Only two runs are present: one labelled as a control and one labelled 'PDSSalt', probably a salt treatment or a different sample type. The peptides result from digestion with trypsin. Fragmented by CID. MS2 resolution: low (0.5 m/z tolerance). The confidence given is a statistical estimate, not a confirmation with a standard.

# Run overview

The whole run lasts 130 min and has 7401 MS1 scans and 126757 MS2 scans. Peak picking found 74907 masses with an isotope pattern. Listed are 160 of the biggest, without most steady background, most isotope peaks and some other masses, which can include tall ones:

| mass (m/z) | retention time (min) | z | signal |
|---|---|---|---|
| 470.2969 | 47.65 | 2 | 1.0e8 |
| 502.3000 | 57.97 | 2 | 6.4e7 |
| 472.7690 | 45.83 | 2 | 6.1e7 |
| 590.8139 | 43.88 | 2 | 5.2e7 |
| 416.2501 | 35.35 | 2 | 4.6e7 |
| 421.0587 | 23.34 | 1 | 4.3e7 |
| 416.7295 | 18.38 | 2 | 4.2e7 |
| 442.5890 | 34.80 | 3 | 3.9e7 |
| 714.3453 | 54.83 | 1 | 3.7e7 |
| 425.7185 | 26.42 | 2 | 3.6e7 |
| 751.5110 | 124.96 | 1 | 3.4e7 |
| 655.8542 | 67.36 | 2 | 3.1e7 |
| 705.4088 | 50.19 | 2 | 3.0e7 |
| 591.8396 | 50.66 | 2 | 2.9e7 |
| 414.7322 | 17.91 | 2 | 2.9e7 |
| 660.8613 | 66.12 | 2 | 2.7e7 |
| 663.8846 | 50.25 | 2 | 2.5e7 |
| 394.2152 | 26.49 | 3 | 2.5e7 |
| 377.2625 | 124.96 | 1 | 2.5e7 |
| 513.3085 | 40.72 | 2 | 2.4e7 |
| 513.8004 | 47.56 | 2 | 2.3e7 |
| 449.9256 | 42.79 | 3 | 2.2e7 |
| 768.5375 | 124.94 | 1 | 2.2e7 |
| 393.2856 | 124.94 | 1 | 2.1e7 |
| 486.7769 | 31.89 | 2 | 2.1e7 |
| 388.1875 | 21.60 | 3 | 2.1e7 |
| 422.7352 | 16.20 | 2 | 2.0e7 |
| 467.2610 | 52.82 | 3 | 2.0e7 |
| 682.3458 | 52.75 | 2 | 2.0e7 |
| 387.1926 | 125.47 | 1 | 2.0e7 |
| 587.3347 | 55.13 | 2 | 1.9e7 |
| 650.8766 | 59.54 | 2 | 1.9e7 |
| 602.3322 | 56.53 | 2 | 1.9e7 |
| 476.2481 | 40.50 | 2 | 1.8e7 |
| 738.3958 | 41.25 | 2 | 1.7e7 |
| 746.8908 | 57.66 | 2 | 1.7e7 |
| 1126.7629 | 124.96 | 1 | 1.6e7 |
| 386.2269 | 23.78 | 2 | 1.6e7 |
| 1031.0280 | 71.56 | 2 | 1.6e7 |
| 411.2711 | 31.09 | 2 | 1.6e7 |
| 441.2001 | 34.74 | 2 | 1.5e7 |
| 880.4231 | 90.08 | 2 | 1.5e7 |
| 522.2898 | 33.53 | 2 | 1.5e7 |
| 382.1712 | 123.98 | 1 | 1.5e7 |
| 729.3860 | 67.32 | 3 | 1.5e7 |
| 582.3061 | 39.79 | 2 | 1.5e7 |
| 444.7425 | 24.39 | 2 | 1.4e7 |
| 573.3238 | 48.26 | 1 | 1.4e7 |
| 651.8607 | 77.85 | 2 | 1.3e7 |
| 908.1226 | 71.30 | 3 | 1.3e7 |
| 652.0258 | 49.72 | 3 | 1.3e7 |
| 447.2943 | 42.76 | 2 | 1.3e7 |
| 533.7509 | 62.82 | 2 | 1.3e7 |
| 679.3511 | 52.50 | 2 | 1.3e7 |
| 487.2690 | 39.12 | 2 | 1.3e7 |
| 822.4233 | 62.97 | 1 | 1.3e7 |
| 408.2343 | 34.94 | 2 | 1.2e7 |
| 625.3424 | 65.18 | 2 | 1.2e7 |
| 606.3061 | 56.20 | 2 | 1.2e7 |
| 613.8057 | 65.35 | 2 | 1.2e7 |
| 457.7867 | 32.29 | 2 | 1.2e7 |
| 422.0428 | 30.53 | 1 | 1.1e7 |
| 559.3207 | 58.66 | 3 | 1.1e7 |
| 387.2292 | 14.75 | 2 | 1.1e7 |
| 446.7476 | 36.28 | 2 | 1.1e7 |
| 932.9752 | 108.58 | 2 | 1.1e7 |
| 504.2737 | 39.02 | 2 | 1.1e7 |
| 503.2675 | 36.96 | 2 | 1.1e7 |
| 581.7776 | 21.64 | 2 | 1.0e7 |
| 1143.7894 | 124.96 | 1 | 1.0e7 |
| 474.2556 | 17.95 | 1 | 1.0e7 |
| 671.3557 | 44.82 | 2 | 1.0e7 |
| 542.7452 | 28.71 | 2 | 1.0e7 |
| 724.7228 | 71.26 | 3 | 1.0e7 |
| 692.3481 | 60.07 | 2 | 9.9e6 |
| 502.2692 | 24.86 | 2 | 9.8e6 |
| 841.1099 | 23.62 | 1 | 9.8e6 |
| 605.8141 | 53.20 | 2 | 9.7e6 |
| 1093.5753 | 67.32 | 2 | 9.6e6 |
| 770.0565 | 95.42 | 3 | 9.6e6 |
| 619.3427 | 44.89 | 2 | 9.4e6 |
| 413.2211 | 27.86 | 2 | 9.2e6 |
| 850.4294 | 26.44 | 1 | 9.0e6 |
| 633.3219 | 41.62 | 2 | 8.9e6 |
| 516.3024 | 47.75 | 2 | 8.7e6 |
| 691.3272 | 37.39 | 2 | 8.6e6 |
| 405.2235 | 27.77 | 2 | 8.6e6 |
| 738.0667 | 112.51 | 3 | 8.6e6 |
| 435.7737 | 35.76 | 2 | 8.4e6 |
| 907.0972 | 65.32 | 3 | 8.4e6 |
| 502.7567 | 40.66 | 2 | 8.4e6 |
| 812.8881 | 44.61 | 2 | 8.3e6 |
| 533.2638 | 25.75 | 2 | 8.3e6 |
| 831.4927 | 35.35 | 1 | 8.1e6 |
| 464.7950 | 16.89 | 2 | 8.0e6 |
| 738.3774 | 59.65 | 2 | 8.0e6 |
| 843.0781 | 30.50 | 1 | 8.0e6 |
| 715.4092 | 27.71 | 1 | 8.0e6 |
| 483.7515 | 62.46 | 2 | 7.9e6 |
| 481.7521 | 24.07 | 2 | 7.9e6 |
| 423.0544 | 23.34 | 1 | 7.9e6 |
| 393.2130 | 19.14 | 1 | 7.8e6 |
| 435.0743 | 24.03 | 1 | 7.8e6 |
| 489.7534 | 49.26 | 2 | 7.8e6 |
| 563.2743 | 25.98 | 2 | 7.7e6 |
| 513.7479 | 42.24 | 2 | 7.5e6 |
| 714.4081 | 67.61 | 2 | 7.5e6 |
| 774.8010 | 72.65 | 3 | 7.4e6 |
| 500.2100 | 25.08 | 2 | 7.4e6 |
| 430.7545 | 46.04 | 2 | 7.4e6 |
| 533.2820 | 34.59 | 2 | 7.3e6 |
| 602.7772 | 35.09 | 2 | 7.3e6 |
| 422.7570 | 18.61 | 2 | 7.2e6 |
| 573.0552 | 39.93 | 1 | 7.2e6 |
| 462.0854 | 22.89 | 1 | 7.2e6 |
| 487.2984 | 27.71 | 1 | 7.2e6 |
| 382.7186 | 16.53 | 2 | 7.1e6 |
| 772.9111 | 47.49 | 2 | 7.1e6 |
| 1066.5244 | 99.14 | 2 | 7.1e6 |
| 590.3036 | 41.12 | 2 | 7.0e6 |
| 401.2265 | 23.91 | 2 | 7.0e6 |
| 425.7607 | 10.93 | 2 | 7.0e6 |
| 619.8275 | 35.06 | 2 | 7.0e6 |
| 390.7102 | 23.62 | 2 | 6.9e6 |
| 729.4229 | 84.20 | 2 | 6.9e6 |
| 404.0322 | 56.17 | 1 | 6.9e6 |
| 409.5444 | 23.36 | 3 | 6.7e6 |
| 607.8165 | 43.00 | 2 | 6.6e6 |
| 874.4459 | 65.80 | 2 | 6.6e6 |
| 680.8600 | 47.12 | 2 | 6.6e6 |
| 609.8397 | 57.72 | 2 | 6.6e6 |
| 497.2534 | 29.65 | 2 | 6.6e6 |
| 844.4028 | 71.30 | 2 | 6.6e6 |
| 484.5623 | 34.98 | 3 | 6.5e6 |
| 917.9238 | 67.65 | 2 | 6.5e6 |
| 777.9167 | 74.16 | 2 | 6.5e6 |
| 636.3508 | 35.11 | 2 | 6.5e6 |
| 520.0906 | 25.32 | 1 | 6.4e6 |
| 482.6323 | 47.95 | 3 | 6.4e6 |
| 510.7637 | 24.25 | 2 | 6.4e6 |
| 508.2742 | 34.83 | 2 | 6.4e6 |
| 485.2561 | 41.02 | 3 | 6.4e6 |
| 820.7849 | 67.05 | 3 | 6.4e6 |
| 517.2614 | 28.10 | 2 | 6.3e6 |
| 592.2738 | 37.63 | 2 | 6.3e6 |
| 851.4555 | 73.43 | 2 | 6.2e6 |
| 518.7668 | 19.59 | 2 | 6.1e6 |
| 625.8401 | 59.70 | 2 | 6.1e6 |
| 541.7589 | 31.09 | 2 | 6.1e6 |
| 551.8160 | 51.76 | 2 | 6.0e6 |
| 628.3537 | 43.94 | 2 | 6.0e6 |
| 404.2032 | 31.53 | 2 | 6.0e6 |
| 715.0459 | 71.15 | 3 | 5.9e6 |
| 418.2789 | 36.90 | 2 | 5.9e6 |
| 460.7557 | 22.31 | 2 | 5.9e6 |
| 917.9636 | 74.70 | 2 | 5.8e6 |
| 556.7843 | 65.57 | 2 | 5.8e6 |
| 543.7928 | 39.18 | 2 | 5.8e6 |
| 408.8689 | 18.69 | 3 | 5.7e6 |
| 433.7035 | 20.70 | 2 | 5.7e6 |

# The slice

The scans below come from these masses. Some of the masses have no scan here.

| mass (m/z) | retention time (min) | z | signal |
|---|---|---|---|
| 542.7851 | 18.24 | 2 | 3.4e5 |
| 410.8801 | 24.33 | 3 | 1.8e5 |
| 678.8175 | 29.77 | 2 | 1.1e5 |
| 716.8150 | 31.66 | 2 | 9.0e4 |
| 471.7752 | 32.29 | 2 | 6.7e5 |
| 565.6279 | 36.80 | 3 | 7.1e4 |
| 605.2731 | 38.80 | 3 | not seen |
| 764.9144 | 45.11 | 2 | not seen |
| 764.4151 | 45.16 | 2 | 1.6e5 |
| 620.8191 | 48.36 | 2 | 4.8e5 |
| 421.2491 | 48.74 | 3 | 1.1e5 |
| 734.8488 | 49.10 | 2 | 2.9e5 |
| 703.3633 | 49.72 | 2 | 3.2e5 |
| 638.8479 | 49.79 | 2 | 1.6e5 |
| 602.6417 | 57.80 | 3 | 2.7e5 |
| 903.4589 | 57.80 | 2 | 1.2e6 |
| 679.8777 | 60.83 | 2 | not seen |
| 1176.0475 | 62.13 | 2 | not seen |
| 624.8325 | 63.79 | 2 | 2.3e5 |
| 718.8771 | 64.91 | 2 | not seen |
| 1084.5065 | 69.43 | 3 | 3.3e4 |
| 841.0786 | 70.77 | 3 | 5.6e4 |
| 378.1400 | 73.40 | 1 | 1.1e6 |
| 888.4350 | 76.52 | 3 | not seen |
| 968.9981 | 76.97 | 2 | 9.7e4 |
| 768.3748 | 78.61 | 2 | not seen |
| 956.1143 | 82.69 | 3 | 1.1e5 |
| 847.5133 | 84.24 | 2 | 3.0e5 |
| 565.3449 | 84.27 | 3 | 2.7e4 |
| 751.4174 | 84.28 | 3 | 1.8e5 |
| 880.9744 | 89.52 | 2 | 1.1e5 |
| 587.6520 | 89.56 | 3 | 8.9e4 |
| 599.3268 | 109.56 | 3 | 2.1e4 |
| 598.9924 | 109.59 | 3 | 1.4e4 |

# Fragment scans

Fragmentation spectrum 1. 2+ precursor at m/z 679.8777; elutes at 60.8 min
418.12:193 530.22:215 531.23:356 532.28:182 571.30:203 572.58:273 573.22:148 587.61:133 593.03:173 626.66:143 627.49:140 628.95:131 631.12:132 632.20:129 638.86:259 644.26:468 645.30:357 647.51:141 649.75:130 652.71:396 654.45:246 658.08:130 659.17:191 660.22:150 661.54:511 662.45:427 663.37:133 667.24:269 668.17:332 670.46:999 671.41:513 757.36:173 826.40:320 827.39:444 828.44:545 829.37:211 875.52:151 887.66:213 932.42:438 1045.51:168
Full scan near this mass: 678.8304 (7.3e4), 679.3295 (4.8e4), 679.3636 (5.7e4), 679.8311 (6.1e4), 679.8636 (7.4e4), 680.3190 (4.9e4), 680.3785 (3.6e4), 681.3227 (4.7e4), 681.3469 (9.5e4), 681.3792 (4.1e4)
Assignments: {"418.12": "y3 +QDR", "531.23": "y4 +L", "875.52": "y7 +C[Carbamidomethyl]AL", "932.42": "y8 +G", "1045.51": "y9 +L", "828.44": "b8", "644.26": "b6 or y5", "829.37": "b8 M+1"}
Top candidate: TIVLGC[Carbamidomethyl]ALLQDR (0.99)

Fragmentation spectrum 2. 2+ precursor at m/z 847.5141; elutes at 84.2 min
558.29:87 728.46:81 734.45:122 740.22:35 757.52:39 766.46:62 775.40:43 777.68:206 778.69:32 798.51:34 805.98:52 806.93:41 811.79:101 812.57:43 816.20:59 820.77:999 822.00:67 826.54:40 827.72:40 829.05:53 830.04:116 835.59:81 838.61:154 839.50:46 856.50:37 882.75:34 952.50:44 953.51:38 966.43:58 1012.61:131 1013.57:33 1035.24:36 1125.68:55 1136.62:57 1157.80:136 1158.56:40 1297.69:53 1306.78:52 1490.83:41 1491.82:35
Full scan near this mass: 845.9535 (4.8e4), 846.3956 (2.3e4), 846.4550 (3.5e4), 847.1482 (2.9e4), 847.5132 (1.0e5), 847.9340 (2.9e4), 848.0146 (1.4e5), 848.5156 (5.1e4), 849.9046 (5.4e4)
Assignments: {"558.29": "y6", "728.46": "y8 +GI", "856.50": "y9 +Q", "1012.61": "y11 +GV", "1125.68": "y12 +L", "1297.69": "y14 +GD", "734.45": "y16^2+ +GL", "966.43": "b10", "1136.62": "b12 +GI", "1306.78": "b14 +GI", "1490.83": "b16 +AI", "1013.57": "y11 M+1", "1491.82": "b16 M+1"}
Top candidate: ILGLGDLGVQGIGIAIGK (0.99)

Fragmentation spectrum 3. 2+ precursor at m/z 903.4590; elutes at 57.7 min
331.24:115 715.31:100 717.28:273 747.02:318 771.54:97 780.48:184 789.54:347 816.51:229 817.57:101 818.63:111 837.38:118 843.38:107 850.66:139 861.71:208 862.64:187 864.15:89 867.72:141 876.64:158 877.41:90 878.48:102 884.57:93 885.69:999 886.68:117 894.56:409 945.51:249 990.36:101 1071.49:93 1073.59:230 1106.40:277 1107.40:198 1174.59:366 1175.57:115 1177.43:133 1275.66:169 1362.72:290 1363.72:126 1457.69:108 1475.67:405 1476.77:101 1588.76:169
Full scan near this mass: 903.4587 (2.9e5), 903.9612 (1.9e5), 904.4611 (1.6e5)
Assignments: {"331.24": "y3 +IAK", "717.28": "y7", "816.51": "y8 +V", "945.51": "y9 +E", "1073.59": "y10 +Q", "1174.59": "y11 +T", "1275.66": "y12 +T", "1362.72": "y13 +S", "789.54": "y16^2+ +GGT", "990.36": "b10", "1475.67": "b15", "1588.76": "b16 +I", "780.48": "y16-H2O^2+", "715.31": "b8-H2O", "843.38": "b9-H2O", "1071.49": "b11-H2O", "1457.69": "b15-H2O", "894.56": "prec-H2O^2+", "817.57": "y8 M+1", "1175.57": "y11 M+1", "1363.72": "y13 M+1", "1476.77": "b15 M+1"}
Top candidate: DLGGTSTTQEVTDAVIAK (0.99)

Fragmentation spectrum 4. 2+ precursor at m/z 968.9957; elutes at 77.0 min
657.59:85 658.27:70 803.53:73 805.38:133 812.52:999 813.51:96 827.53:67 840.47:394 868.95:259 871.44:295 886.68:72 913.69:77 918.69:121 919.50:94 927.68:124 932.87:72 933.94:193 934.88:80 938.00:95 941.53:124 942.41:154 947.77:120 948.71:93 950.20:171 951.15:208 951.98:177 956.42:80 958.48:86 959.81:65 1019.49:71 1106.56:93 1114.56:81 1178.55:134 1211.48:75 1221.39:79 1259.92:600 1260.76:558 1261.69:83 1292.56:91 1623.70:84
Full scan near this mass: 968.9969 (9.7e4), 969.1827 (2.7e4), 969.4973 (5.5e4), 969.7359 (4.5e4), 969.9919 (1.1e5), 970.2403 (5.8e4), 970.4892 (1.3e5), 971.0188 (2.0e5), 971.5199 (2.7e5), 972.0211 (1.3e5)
Assignments: {"658.27": "y6", "805.38": "y7 +F", "1106.56": "y10 +STI", "1221.39": "y11 +D", "1292.56": "y12 +A", "1623.70": "y15 +PYA", "812.52": "y15^2+", "868.95": "y16^2+ +L", "1114.56": "b11-H2O", "918.69": "y8 or b9", "959.81": "prec-H2O^2+"}
Top candidate: SLLPYAADSTIFLDGEPK (0.99)

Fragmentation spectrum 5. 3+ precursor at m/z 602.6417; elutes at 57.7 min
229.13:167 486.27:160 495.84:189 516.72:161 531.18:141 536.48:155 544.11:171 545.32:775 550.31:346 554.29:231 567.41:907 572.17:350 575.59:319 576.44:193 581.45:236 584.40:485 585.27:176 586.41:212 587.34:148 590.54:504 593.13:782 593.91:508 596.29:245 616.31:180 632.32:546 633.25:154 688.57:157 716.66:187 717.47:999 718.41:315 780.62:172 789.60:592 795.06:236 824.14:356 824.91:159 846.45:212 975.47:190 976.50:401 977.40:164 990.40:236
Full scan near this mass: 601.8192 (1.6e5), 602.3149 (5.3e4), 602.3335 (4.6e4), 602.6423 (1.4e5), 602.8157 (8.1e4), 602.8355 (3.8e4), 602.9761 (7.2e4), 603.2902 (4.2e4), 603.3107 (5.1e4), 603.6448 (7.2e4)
Same neutral mass as scan 3, in a different charge state and at about the same time. Recurring here: scan 3's b10, y7 and y16^2+.
Assignments: {"616.31": "y6", "717.47": "y7 +T", "789.60": "y16^2+", "229.13": "b2 +DL", "531.18": "b6", "632.32": "b7 +T", "990.40": "b10 +TQE", "495.84": "b10^2+", "545.32": "b11^2+ +V", "795.06": "b16^2+", "780.62": "y16-H2O^2+", "536.48": "b11-H2O^2+", "633.25": "b7 M+1", "718.41": "y7 M+1"}
Top candidate: DLGGTSTTQEVTDAVIAK (0.90)

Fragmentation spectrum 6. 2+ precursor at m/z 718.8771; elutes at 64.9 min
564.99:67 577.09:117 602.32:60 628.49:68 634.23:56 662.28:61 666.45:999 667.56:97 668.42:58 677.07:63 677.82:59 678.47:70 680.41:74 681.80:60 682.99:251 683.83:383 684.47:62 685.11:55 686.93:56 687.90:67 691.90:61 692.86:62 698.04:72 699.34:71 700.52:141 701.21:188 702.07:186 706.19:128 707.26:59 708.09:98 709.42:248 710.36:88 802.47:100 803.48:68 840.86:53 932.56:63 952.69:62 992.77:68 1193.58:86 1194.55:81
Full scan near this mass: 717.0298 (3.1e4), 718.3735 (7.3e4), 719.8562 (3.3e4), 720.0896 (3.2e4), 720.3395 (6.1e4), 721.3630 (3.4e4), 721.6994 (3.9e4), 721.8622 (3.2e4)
Assignments: {"628.49": "y5", "802.47": "y7 +SS", "1193.58": "y10 +DFE", "634.23": "b5", "709.42": "prec-H2O^2+", "1194.55": "y10 M+1"}
Top candidate: IEDFESSLQVLR picked at isotope +1 (0.55) or something unlisted (0.45)

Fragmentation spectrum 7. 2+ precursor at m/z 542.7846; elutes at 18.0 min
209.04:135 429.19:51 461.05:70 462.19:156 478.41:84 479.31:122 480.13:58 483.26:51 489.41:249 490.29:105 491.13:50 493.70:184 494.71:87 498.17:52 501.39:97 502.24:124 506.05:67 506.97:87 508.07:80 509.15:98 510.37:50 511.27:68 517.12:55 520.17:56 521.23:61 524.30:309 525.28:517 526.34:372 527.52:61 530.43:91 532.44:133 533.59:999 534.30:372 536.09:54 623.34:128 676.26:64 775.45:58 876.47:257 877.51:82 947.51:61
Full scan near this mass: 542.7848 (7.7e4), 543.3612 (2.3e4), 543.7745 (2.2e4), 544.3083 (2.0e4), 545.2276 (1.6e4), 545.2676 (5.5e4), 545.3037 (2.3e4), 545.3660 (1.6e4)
Assignments: {"462.19": "y4", "676.26": "y6 +VD", "775.45": "y7 +V", "876.47": "y8 +T", "947.51": "y9 +A", "209.04": "b2 +HA", "623.34": "b6", "533.59": "prec-H2O^2+", "877.51": "y8 M+1"}
Top candidate: HATVVDSVEK (0.95)

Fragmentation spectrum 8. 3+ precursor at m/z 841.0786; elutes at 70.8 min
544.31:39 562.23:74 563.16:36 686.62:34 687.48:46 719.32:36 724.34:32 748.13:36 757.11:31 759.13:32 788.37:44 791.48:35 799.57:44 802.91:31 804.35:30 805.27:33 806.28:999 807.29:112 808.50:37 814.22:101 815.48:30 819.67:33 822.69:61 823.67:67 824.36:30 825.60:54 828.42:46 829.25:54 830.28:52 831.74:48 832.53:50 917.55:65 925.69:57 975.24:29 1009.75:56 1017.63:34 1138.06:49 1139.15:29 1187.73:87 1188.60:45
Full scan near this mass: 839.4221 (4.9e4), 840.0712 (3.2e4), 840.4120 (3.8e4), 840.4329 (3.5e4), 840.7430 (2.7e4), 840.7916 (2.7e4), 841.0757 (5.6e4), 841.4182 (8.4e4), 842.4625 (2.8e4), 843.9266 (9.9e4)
Assignments: {"788.37": "y7", "1017.63": "y19^2+", "687.48": "b6", "1187.73": "b22^2+"}
Top candidate: IFILAEPATDVEGC[Carbamidomethyl]SEDAVQEVK picked at isotope +1 (0.60) or something unlisted (0.40)

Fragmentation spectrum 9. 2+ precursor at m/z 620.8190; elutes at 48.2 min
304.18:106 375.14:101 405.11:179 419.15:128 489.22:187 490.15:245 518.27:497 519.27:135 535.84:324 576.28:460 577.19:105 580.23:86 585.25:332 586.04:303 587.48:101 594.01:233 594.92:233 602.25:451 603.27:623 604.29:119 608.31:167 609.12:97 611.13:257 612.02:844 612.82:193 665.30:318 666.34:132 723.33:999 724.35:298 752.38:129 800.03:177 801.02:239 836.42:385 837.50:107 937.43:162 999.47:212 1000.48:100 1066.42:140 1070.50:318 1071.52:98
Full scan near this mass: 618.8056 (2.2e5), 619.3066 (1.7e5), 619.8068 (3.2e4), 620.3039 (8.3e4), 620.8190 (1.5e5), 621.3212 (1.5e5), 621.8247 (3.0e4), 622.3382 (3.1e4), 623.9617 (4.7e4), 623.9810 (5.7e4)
Assignments: {"304.18": "y2 +ER", "375.14": "y3 +A", "489.22": "y4 +N", "576.28": "y5 +S", "723.33": "y6 +F", "836.42": "y7 +L", "419.15": "y7^2+", "999.47": "y8 +Y", "1070.50": "y9 +A", "535.84": "y9^2+", "585.25": "y10^2+ +V", "405.11": "b4", "518.27": "b5 +L", "665.30": "b6 +F", "752.38": "b7 +S", "937.43": "b9 +NA", "1066.42": "b10 +E", "612.02": "prec-H2O^2+", "519.27": "b5 M+1", "577.19": "y5 M+1", "666.34": "b6 M+1", "724.35": "y6 M+1", "837.50": "y7 M+1", "1000.48": "y8 M+1", "1071.52": "y9 M+1"}
Top candidate: AVAYLFSNAER (0.99)

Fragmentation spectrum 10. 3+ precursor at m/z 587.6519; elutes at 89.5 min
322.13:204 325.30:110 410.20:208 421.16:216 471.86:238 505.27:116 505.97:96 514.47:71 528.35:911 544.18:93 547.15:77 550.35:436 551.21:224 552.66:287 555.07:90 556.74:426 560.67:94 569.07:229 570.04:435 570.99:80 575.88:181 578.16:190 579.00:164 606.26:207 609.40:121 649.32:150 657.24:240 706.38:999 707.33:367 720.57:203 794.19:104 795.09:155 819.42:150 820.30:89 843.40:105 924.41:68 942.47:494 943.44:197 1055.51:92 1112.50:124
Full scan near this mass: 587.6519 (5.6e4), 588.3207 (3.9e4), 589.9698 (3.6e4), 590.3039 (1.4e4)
Assignments: {"322.13": "y2 +FR", "421.16": "y3 +V", "550.35": "y4 +E", "649.32": "y5 +V", "325.30": "y5^2+", "706.38": "y6 +G", "819.42": "y7 +L", "410.20": "y7^2+", "552.66": "y10^2+ +ADV", "609.40": "y11^2+ +I", "795.09": "y14^2+ +EEL", "544.18": "b5", "657.24": "b6 +I", "843.40": "b8 +AD", "942.47": "b9 +V", "471.86": "b9^2+", "1055.51": "b10 +L", "528.35": "b10^2+", "1112.50": "b11 +G", "556.74": "b11^2+", "606.26": "b12^2+ +V", "720.57": "b14^2+ +EV", "924.41": "b9-H2O", "707.33": "y6 M+1", "820.30": "y7 M+1", "943.44": "b9 M+1"}
Top candidate: ATEELIADVLGVEVFR (0.99)

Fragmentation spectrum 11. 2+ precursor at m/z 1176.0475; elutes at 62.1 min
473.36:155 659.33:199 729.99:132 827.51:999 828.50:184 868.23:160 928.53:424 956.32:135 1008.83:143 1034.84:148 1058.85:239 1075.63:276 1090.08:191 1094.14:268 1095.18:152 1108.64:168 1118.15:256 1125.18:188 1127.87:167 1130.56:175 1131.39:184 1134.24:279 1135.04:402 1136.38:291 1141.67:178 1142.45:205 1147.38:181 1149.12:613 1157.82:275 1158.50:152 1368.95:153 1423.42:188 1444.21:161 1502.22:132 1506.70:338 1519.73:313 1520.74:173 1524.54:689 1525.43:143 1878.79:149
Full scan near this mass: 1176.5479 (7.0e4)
Assignments: {"473.36": "y4", "659.33": "y6 +SV", "827.51": "y8 +PA", "928.53": "y9 +T", "1075.63": "y10 +F", "1519.73": "y14", "1147.38": "b11", "1423.42": "b13 +EF", "1524.54": "b14 +T", "1878.79": "b18", "828.50": "y8 M+1", "1520.74": "y14 M+1", "1525.43": "b14 M+1"}
Top candidate: SDEAAETQAEDEFTPASVIVNK (0.90)

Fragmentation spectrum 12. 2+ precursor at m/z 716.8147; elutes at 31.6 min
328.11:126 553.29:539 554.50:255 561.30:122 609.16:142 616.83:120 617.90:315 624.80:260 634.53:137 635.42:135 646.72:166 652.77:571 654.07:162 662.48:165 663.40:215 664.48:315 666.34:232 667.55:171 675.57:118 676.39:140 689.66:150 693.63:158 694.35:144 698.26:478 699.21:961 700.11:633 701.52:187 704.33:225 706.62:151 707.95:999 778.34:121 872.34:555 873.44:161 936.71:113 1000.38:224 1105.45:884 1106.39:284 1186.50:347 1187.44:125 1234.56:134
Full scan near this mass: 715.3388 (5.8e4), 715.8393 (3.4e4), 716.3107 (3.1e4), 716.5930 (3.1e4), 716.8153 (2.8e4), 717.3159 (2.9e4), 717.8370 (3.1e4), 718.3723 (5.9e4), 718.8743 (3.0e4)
Assignments: {"872.34": "y8", "1000.38": "y9 +Q", "1186.50": "y11 +DA", "561.30": "b5", "1105.45": "b11-H2O", "707.95": "prec-H2O^2+", "873.44": "y8 M+1", "1187.44": "y11 M+1"}
Top candidate: VFDAQGDESSSYK (0.99)

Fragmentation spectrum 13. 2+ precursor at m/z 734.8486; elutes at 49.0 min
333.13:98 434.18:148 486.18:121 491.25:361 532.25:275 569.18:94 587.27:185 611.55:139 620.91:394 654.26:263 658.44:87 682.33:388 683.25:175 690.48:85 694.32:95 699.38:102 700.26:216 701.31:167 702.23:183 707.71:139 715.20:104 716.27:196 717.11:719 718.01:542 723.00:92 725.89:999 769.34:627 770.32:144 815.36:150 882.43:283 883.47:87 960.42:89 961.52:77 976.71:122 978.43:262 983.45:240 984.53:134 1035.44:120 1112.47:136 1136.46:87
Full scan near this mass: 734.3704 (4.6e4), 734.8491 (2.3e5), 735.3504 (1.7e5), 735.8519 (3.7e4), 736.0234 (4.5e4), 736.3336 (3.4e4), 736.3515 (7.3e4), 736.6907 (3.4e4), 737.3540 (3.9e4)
Assignments: {"333.13": "y3 +TGR", "434.18": "y4 +T", "491.25": "y5 +G", "654.26": "y6 +Y", "769.34": "y7 +D", "882.43": "y8 +I", "983.45": "y9 +T", "1112.47": "y10 +E", "620.91": "y11^2+ +Q", "486.18": "b4", "587.27": "b5 +T", "700.26": "b6 +I", "815.36": "b7 +D", "978.43": "b8 +Y", "1035.44": "b9 +G", "1136.46": "b10 +T", "569.18": "b5-H2O", "682.33": "b6-H2O", "960.42": "b8-H2O", "725.89": "prec-H2O^2+", "683.25": "b6-H2O M+1", "770.32": "y7 M+1", "883.47": "y8 M+1", "984.53": "y9 M+1"}
Top candidate: DIQETIDYGTTGR (0.99)

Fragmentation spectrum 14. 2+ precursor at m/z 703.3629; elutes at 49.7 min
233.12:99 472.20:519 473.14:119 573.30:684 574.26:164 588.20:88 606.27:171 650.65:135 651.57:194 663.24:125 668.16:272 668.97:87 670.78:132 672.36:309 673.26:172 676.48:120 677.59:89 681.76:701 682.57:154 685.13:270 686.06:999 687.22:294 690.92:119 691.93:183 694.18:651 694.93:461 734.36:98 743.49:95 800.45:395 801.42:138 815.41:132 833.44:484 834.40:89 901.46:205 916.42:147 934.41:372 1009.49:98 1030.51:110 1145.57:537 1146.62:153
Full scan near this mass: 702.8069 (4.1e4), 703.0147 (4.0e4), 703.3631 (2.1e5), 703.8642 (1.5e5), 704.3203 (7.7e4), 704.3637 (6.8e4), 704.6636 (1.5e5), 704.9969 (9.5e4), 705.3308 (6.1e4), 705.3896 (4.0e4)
Assignments: {"472.20": "y4", "573.30": "y5 +T", "672.36": "y6 +V", "743.49": "y7 +A", "800.45": "y8 +G", "901.46": "y9 +T", "1030.51": "y10 +E", "1145.57": "y11 +D", "606.27": "b5", "663.24": "b6 +G", "734.36": "b7 +A", "833.44": "b8 +V", "934.41": "b9 +T", "588.20": "b5-H2O", "815.41": "b8-H2O", "916.42": "b9-H2O", "233.12": "a2", "694.18": "prec-H2O^2+", "473.14": "y4 M+1", "574.26": "y5 M+1", "673.26": "y6 M+1", "801.42": "y8 M+1", "834.40": "b8 M+1", "1146.62": "y11 M+1"}
Top candidate: FIDETGAVTPLDK (0.99)

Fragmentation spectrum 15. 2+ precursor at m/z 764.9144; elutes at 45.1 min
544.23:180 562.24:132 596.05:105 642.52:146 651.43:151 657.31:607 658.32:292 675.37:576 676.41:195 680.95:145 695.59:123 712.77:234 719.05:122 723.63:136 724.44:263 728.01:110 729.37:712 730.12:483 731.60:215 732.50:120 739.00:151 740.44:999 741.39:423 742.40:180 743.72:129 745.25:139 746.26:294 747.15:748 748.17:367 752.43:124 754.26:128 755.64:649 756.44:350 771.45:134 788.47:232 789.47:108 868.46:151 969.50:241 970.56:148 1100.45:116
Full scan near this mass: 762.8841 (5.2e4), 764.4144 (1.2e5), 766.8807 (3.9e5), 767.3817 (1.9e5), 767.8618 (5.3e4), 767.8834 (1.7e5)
Assignments: {"740.44": "y8", "868.46": "y9 +Q", "969.50": "y10 +T", "651.43": "y13^2+ +SNM", "788.47": "b7", "771.45": "b7-NH3", "642.52": "b6-H2O or y13-H2O^2+", "1100.45": "b11 or y11", "755.64": "prec-H2O^2+", "741.39": "y8 M+1", "789.47": "b7 M+1", "970.56": "y10 M+1"}
Top candidate: LLSNMTQPGASAPLK picked at isotope +1 (0.85) or something unlisted (0.15)

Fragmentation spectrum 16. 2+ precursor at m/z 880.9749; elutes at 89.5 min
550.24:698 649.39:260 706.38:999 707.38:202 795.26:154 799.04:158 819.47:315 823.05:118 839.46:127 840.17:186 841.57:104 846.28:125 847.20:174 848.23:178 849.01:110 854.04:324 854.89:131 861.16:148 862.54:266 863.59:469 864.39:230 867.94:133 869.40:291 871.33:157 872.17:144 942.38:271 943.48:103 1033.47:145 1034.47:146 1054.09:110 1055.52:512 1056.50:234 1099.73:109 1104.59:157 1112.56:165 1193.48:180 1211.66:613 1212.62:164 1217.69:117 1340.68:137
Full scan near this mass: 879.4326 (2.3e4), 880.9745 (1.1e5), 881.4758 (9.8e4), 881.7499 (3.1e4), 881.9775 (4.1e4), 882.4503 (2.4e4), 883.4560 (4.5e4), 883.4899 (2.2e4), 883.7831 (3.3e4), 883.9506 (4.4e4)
Same neutral mass as scan 10, at another charge and at about the same time. Recurring here: scan 10's b9, b10, b11, y4, y5, y6 and y7.
Assignments: {"550.24": "y4", "649.39": "y5 +V", "706.38": "y6 +G", "819.47": "y7 +L", "1033.47": "y9 +DV", "1104.59": "y10 +A", "1217.69": "y11 +I", "942.38": "b9", "1055.52": "b10 +L", "1112.56": "b11 +G", "1211.66": "b12 +V", "1340.68": "b13 +E", "707.38": "y6 M+1", "943.48": "b9 M+1", "1056.50": "b10 M+1", "1212.62": "b12 M+1"}
Top candidate: ATEELIADVLGVEVFR (0.99)

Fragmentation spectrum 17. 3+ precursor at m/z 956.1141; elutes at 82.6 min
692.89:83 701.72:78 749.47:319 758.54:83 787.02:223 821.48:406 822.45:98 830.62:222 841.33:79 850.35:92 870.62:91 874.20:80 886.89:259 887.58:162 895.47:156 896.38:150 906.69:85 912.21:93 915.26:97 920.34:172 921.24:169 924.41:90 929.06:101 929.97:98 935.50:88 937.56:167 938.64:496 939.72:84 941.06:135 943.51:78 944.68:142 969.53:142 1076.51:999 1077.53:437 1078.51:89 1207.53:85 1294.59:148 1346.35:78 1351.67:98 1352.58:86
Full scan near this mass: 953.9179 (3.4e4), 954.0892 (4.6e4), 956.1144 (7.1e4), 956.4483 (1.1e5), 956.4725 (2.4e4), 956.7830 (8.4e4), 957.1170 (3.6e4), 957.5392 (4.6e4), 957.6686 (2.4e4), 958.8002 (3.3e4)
Assignments: {"1076.51": "y10", "1207.53": "y11 +M", "1294.59": "y12 +S", "1351.67": "y13 +G", "969.53": "b10", "701.72": "b14^2+", "758.54": "b15^2+ +L", "787.02": "b16^2+ +G", "830.62": "b17^2+ +S", "944.68": "b19^2+ +MP", "692.89": "b14-H2O^2+", "749.47": "b15-H2O^2+", "821.48": "b17-H2O^2+", "886.89": "b18-H2O^2+", "935.50": "b19-H2O^2+", "1077.53": "y10 M+1", "1352.58": "y13 M+1"}
Top candidate: LPSPMGESAVDC[Carbamidomethyl]ASLGSMPDIEFTIGGK (0.90)

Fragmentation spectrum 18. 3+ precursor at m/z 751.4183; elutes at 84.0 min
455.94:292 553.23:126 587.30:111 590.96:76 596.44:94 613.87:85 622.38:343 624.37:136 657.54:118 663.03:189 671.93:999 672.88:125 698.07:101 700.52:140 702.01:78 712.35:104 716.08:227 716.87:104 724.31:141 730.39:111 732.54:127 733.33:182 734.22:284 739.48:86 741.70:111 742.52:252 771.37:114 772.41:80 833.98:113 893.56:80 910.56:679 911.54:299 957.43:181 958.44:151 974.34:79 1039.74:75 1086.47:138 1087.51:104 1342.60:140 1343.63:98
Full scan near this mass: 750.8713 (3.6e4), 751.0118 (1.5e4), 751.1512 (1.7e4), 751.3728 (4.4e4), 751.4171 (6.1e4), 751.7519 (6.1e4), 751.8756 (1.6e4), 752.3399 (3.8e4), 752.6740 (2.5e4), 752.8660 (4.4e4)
Assignments: {"587.30": "y5", "700.52": "y6 +L", "910.56": "y8 +PI", "455.94": "y8^2+", "733.33": "b8", "957.43": "b10 +SH", "622.38": "b13^2+ +SQA", "1342.60": "b14 +V", "671.93": "b14^2+", "1039.74": "b21^2+", "893.56": "y8-NH3", "663.03": "b14-H2O^2+", "911.54": "y8 M+1", "1343.63": "b14 M+1"}
Top candidate: DTAFGAVASHSQAVPILVSLLR (0.90)

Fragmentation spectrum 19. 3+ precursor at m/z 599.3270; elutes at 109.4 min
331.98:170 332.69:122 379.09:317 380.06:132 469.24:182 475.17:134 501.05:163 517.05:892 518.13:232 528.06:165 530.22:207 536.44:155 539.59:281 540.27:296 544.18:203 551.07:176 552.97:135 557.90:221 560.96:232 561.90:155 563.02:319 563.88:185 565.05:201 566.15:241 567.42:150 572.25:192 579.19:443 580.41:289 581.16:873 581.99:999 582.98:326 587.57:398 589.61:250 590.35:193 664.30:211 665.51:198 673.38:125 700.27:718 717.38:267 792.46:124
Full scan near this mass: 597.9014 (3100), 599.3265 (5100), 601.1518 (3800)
Assignments: {"379.09": "y3 +FGR", "551.07": "y5 +TA", "664.30": "y6 +I", "717.38": "b6", "517.05": "b9^2+ +ADE", "566.15": "b10^2+ +V", "673.38": "b12^2+ +IT"}
Top candidate: YDVLLIADEVITAFGR picked at isotope +1 (0.45) or something unlisted (0.55)

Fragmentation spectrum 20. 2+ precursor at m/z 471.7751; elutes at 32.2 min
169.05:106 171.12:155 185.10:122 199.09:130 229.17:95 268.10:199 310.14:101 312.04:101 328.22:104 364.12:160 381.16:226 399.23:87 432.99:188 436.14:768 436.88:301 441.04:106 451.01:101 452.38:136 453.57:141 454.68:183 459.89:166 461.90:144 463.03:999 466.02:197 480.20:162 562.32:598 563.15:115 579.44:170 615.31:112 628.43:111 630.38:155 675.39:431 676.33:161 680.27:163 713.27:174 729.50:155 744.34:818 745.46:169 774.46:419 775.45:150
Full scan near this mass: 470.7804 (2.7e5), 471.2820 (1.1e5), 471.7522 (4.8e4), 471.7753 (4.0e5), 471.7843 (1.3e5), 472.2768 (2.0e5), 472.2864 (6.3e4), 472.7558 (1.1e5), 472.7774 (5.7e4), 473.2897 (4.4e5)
Assignments: {"364.12": "y3 +GC[Carbamidomethyl]K", "562.32": "y5 +VV", "675.39": "y6 +I", "774.46": "y7 +V", "436.14": "y8^2+ +P", "169.05": "b2 +AP", "268.10": "b3 +V", "381.16": "b4 +I", "480.20": "b5 +V", "579.44": "b6 +V", "463.03": "prec-H2O^2+", "563.15": "y5 M+1", "676.33": "y6 M+1", "775.45": "y7 M+1"}
Top candidate: APVIVVGC[Carbamidomethyl]K (0.99)

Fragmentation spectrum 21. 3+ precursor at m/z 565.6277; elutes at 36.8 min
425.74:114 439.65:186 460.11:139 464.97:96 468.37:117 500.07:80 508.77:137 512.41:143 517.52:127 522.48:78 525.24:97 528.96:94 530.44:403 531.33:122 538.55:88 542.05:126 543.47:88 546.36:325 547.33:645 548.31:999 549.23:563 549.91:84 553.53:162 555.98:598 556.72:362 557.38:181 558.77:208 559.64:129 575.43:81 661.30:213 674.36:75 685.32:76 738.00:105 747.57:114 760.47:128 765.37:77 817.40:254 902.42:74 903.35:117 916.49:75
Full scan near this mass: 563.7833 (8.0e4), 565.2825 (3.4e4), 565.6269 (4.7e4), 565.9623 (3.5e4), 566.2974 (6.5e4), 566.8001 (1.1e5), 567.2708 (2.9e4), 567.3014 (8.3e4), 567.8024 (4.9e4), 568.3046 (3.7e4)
Assignments: {"546.36": "y5", "661.30": "y6 +D", "760.47": "y7 +V", "817.40": "y8 +G", "916.49": "y9 +V", "439.65": "b8^2+", "468.37": "b9^2+ +G", "575.43": "b11^2+ +VD"}
Top candidate: LGEHLTQVGVDPSTNK (0.90)

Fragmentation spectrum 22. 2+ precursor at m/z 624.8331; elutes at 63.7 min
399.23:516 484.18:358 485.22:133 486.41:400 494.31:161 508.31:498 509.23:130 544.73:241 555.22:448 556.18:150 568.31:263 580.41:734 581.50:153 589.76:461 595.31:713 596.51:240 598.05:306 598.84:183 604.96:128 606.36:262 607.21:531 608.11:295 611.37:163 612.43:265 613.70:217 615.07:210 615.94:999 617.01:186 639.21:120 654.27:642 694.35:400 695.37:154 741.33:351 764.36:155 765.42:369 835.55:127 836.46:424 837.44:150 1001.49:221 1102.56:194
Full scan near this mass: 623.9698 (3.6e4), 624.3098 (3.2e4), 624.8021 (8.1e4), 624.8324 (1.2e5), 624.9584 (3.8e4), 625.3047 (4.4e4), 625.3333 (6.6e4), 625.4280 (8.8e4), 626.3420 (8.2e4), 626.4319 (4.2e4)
Assignments: {"508.31": "y4", "595.31": "y5 +S", "694.35": "y6 +V", "765.42": "y7 +A", "836.46": "y8 +A", "568.31": "y12^2+", "484.18": "b6", "555.22": "b7 +A", "654.27": "b8 +V", "741.33": "b9 +S", "1001.49": "b11 +FL", "1102.56": "b12 +T", "615.94": "prec-H2O^2+", "485.22": "b6 M+1", "509.23": "y4 M+1", "556.18": "b7 M+1", "596.51": "y5 M+1", "695.37": "y6 M+1", "837.44": "y8 M+1"}
Top candidate: [Acetyl]-AGGGQAAVSFLTK (0.99)

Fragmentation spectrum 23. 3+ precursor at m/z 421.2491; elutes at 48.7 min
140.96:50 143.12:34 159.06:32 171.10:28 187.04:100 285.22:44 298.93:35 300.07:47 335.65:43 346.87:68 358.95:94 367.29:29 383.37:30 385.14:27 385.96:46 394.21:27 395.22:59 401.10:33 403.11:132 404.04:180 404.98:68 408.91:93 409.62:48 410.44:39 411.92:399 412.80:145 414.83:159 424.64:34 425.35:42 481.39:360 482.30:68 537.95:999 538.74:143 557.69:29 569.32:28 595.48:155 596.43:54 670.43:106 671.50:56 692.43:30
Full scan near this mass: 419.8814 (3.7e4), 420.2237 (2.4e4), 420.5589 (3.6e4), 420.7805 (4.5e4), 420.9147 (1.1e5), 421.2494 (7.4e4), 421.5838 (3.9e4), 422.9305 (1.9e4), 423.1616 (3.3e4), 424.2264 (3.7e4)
Assignments: {"692.43": "y6", "424.64": "y7^2+ +R", "481.39": "y8^2+ +L", "537.95": "y9^2+ +L", "358.95": "y9^3+", "595.48": "y10^2+ +D", "187.04": "b2 +AD", "300.07": "b3 +L", "569.32": "b5 +LR", "285.22": "b5^2+", "395.22": "b4-H2O", "159.06": "a2", "414.83": "prec-H2O^3+"}
Top candidate: ADLLRPFTVTK picked at isotope +1 (0.99)

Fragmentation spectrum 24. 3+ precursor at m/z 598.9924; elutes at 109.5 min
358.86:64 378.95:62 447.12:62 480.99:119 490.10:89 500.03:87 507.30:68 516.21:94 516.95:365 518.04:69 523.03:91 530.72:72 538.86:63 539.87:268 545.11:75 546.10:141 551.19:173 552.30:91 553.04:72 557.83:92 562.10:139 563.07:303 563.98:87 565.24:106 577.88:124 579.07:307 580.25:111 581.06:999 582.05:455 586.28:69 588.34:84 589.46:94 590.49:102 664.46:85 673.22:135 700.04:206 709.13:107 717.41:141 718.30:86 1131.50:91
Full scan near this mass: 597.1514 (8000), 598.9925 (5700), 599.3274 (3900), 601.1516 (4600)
Assignments: {"378.95": "y3 +FGR", "551.19": "y5 +TA", "447.12": "y8^2+ +EVI", "539.87": "y10^2+ +AD", "717.41": "b6", "516.95": "b9^2+ +ADE", "1131.50": "b10 +V", "673.22": "b12^2+ +IT", "530.72": "y10-H2O^2+", "586.28": "b5-H2O", "700.04": "b13-H2O^2+", "664.46": "y6 or b12-H2O^2+", "709.13": "b13^2+ or y13^2+", "718.30": "b6 M+1"}
Top candidate: YDVLLIADEVITAFGR (0.90)

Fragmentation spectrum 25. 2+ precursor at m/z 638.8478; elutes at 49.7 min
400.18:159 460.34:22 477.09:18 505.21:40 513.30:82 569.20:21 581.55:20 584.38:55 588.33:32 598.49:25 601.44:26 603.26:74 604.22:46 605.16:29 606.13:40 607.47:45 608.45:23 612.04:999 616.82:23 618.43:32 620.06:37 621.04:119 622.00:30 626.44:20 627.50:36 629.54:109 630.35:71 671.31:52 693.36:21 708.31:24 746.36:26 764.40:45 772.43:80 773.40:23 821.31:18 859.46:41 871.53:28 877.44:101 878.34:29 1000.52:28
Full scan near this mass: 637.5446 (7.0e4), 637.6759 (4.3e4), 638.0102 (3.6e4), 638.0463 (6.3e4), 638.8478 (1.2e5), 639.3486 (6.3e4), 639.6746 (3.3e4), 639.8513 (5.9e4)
Assignments: {"400.18": "y4", "513.30": "y5 +L", "584.38": "y6 +A", "671.31": "y7 +S", "772.43": "y8 +T", "871.53": "y9 +V", "1000.52": "y10 +E", "505.21": "b4", "693.36": "b6 +TS", "764.40": "b7 +A", "877.44": "b8 +L", "588.33": "b5-H2O", "746.36": "b7-H2O", "859.46": "b8-H2O", "629.54": "prec-H2O^2+", "773.40": "y8 M+1", "878.34": "b8 M+1"}
Top candidate: YLEVTSALPAGR (0.99)

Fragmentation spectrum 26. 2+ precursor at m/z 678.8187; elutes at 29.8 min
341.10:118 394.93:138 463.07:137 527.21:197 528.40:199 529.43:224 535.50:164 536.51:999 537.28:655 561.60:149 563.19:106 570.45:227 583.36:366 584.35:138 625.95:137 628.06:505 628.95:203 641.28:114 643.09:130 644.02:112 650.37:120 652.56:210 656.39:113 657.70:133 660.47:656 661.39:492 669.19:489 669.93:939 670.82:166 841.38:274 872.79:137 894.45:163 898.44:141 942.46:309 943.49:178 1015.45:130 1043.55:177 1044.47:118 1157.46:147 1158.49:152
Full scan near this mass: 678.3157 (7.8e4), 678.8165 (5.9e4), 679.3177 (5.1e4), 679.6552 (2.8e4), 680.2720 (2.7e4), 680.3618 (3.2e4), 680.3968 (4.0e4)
Assignments: {"527.21": "y4", "841.38": "y7 +NSL", "942.46": "y8 +T", "1043.55": "y9 +T", "1157.46": "y10 +N", "628.06": "y11^2+ +P", "570.45": "y10-H2O^2+", "669.19": "prec-H2O^2+", "943.49": "y8 M+1", "1044.47": "y9 M+1"}
Top candidate: TPNTTNSLC[Carbamidomethyl]GYK picked at isotope +1 (0.99)

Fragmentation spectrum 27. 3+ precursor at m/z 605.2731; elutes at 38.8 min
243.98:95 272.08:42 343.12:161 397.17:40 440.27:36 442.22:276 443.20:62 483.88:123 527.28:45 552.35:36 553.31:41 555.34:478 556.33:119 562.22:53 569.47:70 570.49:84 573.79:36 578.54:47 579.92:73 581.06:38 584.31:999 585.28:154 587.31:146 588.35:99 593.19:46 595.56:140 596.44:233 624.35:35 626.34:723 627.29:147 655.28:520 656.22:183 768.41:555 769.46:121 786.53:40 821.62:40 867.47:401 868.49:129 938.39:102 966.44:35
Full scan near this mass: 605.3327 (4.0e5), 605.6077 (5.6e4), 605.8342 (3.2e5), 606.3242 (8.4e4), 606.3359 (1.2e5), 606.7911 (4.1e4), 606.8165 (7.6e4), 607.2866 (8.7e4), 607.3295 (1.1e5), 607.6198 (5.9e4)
Assignments: {"966.44": "y9", "483.88": "y9^2+", "343.12": "b6^2+", "553.31": "b10-H2O^2+"}
Top candidate: IHGVDYYGMSETNEAK (0.60) or something unlisted (0.40)

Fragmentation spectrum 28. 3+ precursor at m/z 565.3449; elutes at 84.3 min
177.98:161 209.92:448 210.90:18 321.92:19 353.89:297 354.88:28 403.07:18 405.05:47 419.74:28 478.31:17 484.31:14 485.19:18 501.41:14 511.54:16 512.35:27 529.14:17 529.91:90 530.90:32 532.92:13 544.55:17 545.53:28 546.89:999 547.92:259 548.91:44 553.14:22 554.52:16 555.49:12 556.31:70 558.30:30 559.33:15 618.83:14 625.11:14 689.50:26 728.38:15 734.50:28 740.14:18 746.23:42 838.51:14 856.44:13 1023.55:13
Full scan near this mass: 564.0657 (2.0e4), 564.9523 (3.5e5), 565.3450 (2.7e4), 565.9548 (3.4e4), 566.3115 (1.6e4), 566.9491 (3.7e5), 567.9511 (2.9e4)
Assignments: {"558.30": "y6", "734.50": "y16^2+", "512.35": "b11^2+", "689.50": "b15^2+", "746.23": "b16^2+ +I"}
Top candidate: ILGLGDLGVQGIGIAIGK (0.90)

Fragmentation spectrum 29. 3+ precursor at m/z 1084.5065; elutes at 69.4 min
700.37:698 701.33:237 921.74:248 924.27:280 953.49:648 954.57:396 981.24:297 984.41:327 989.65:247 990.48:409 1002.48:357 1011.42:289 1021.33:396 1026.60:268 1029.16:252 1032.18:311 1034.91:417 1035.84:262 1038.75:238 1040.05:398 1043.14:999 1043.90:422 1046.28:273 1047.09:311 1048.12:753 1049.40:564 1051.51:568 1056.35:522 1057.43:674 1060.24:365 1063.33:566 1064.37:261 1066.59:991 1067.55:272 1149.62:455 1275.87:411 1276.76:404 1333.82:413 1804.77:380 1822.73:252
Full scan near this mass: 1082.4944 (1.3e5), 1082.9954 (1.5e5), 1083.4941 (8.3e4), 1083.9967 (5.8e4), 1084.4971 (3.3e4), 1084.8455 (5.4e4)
Assignments: {"700.37": "y6", "953.49": "y9 +PGV", "1047.09": "y21^2+", "1333.82": "y26^2+", "1021.33": "b21^2+", "989.65": "y20-H2O^2+", "954.57": "y9 M+1"}
Top candidate: EN[Deamidated]GNAVDPVDFPEEGPASAGSQEPGVPEVLSR (0.35) or ENGNAVDPVDFPEEGPASAGSQEPGVPEVLSR picked at isotope +1 (0.15) or ENGN[Deamidated]AVDPVDFPEEGPASAGSQEPGVPEVLSR (0.05) or something unlisted (0.45)

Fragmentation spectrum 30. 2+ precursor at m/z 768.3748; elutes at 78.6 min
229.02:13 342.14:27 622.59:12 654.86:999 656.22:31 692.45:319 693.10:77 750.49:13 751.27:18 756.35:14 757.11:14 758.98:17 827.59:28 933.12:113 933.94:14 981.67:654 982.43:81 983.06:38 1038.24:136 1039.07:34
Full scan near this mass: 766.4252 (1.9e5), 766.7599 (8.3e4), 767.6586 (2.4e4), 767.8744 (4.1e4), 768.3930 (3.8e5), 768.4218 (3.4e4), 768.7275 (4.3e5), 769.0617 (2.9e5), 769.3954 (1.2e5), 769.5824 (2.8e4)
Assignments: {"981.67": "y9", "1038.24": "y10 +G", "656.22": "b7", "1039.07": "y10 M+1"}
Top candidate: ILPSSGTEETSDTAK (0.90)

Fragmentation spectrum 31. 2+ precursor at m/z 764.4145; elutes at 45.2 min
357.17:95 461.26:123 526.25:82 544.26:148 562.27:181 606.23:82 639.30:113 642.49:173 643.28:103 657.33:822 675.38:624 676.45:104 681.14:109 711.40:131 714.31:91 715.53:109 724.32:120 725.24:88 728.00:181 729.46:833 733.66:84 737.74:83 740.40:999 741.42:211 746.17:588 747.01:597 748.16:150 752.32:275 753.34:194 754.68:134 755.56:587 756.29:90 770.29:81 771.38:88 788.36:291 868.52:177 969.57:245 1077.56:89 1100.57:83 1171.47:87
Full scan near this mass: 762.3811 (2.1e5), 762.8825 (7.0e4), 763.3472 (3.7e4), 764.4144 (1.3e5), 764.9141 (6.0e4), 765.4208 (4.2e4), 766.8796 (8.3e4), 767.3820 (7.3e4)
Assignments: {"357.17": "y3 +PLK", "740.40": "y8", "868.52": "y9 +Q", "969.57": "y10 +T", "788.36": "b7", "1171.47": "b12", "770.29": "b7-H2O", "771.38": "b7-NH3", "642.49": "b6-H2O or y13-H2O^2+", "1100.57": "y11 or b11", "755.56": "prec-H2O^2+", "741.42": "y8 M+1"}
Top candidate: LLSNMTQPGASAPLK (0.90)

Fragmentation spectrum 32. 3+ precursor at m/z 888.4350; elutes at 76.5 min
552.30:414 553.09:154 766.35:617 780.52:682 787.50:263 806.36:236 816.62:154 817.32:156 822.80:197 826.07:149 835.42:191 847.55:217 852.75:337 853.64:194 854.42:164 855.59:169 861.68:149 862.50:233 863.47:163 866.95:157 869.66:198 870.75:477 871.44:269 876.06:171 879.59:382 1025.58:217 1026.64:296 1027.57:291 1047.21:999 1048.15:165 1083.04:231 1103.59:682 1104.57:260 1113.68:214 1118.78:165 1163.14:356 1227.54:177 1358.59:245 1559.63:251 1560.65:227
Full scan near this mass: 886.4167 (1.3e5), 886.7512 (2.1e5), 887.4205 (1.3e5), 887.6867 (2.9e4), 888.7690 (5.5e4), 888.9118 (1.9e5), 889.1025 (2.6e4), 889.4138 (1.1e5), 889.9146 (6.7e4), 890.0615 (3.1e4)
Assignments: {"1103.59": "y9", "1559.63": "b14", "1113.68": "b20^2+", "1163.14": "b21^2+ +V", "552.30": "y9^2+ or b10^2+", "780.52": "y13^2+ or b14^2+", "1104.57": "y9 M+1", "1560.65": "b14 M+1"}
Top candidate: DFYIAGESYGGHYVPQLSQLVYR picked at isotope +1 (0.45) or something unlisted (0.55)

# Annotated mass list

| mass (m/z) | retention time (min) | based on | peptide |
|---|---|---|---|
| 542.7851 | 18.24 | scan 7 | HATVVDSVEK |
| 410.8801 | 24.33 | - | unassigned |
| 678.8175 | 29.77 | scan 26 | TPNTTNSLC[Carbamidomethyl]GYK picked at isotope +1 |
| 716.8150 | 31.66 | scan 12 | VFDAQGDESSSYK |
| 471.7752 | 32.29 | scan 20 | APVIVVGC[Carbamidomethyl]K |
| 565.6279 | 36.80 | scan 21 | LGEHLTQVGVDPSTNK |
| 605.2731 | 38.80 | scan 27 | IHGVDYYGMSETNEAK (uncertain) |
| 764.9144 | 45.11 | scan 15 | LLSNMTQPGASAPLK picked at isotope +1 |
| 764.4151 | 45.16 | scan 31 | LLSNMTQPGASAPLK |
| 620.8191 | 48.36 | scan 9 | AVAYLFSNAER |
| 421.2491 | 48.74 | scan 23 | ADLLRPFTVTK picked at isotope +1 |
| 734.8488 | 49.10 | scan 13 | DIQETIDYGTTGR |
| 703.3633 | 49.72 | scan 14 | FIDETGAVTPLDK |
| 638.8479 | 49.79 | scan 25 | YLEVTSALPAGR |
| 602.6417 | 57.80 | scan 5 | DLGGTSTTQEVTDAVIAK |
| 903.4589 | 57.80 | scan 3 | DLGGTSTTQEVTDAVIAK |
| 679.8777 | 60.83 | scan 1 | TIVLGC[Carbamidomethyl]ALLQDR |
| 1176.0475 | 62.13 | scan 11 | SDEAAETQAEDEFTPASVIVNK |
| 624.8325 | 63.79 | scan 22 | [Acetyl]-AGGGQAAVSFLTK |
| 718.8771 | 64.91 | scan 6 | IEDFESSLQVLR picked at isotope +1 (uncertain) |
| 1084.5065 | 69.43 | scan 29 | EN[Deamidated]GNAVDPVDFPEEGPASAGSQEPGVPEVLSR (only a guess) |
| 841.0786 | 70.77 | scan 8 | IFILAEPATDVEGC[Carbamidomethyl]SEDAVQEVK picked at isotope +1 (uncertain) |
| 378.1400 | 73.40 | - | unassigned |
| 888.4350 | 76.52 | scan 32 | DFYIAGESYGGHYVPQLSQLVYR picked at isotope +1 (only a guess) |
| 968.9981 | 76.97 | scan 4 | SLLPYAADSTIFLDGEPK |
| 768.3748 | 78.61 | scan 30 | ILPSSGTEETSDTAK |
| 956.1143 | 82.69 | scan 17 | LPSPMGESAVDC[Carbamidomethyl]ASLGSMPDIEFTIGGK |
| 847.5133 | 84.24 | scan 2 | ILGLGDLGVQGIGIAIGK |
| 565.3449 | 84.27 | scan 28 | ILGLGDLGVQGIGIAIGK |
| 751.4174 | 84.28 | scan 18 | DTAFGAVASHSQAVPILVSLLR |
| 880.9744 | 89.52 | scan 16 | ATEELIADVLGVEVFR |
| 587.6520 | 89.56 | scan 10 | ATEELIADVLGVEVFR |
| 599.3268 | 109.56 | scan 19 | YDVLLIADEVITAFGR picked at isotope +1 (only a guess) |
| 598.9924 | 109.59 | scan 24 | YDVLLIADEVITAFGR |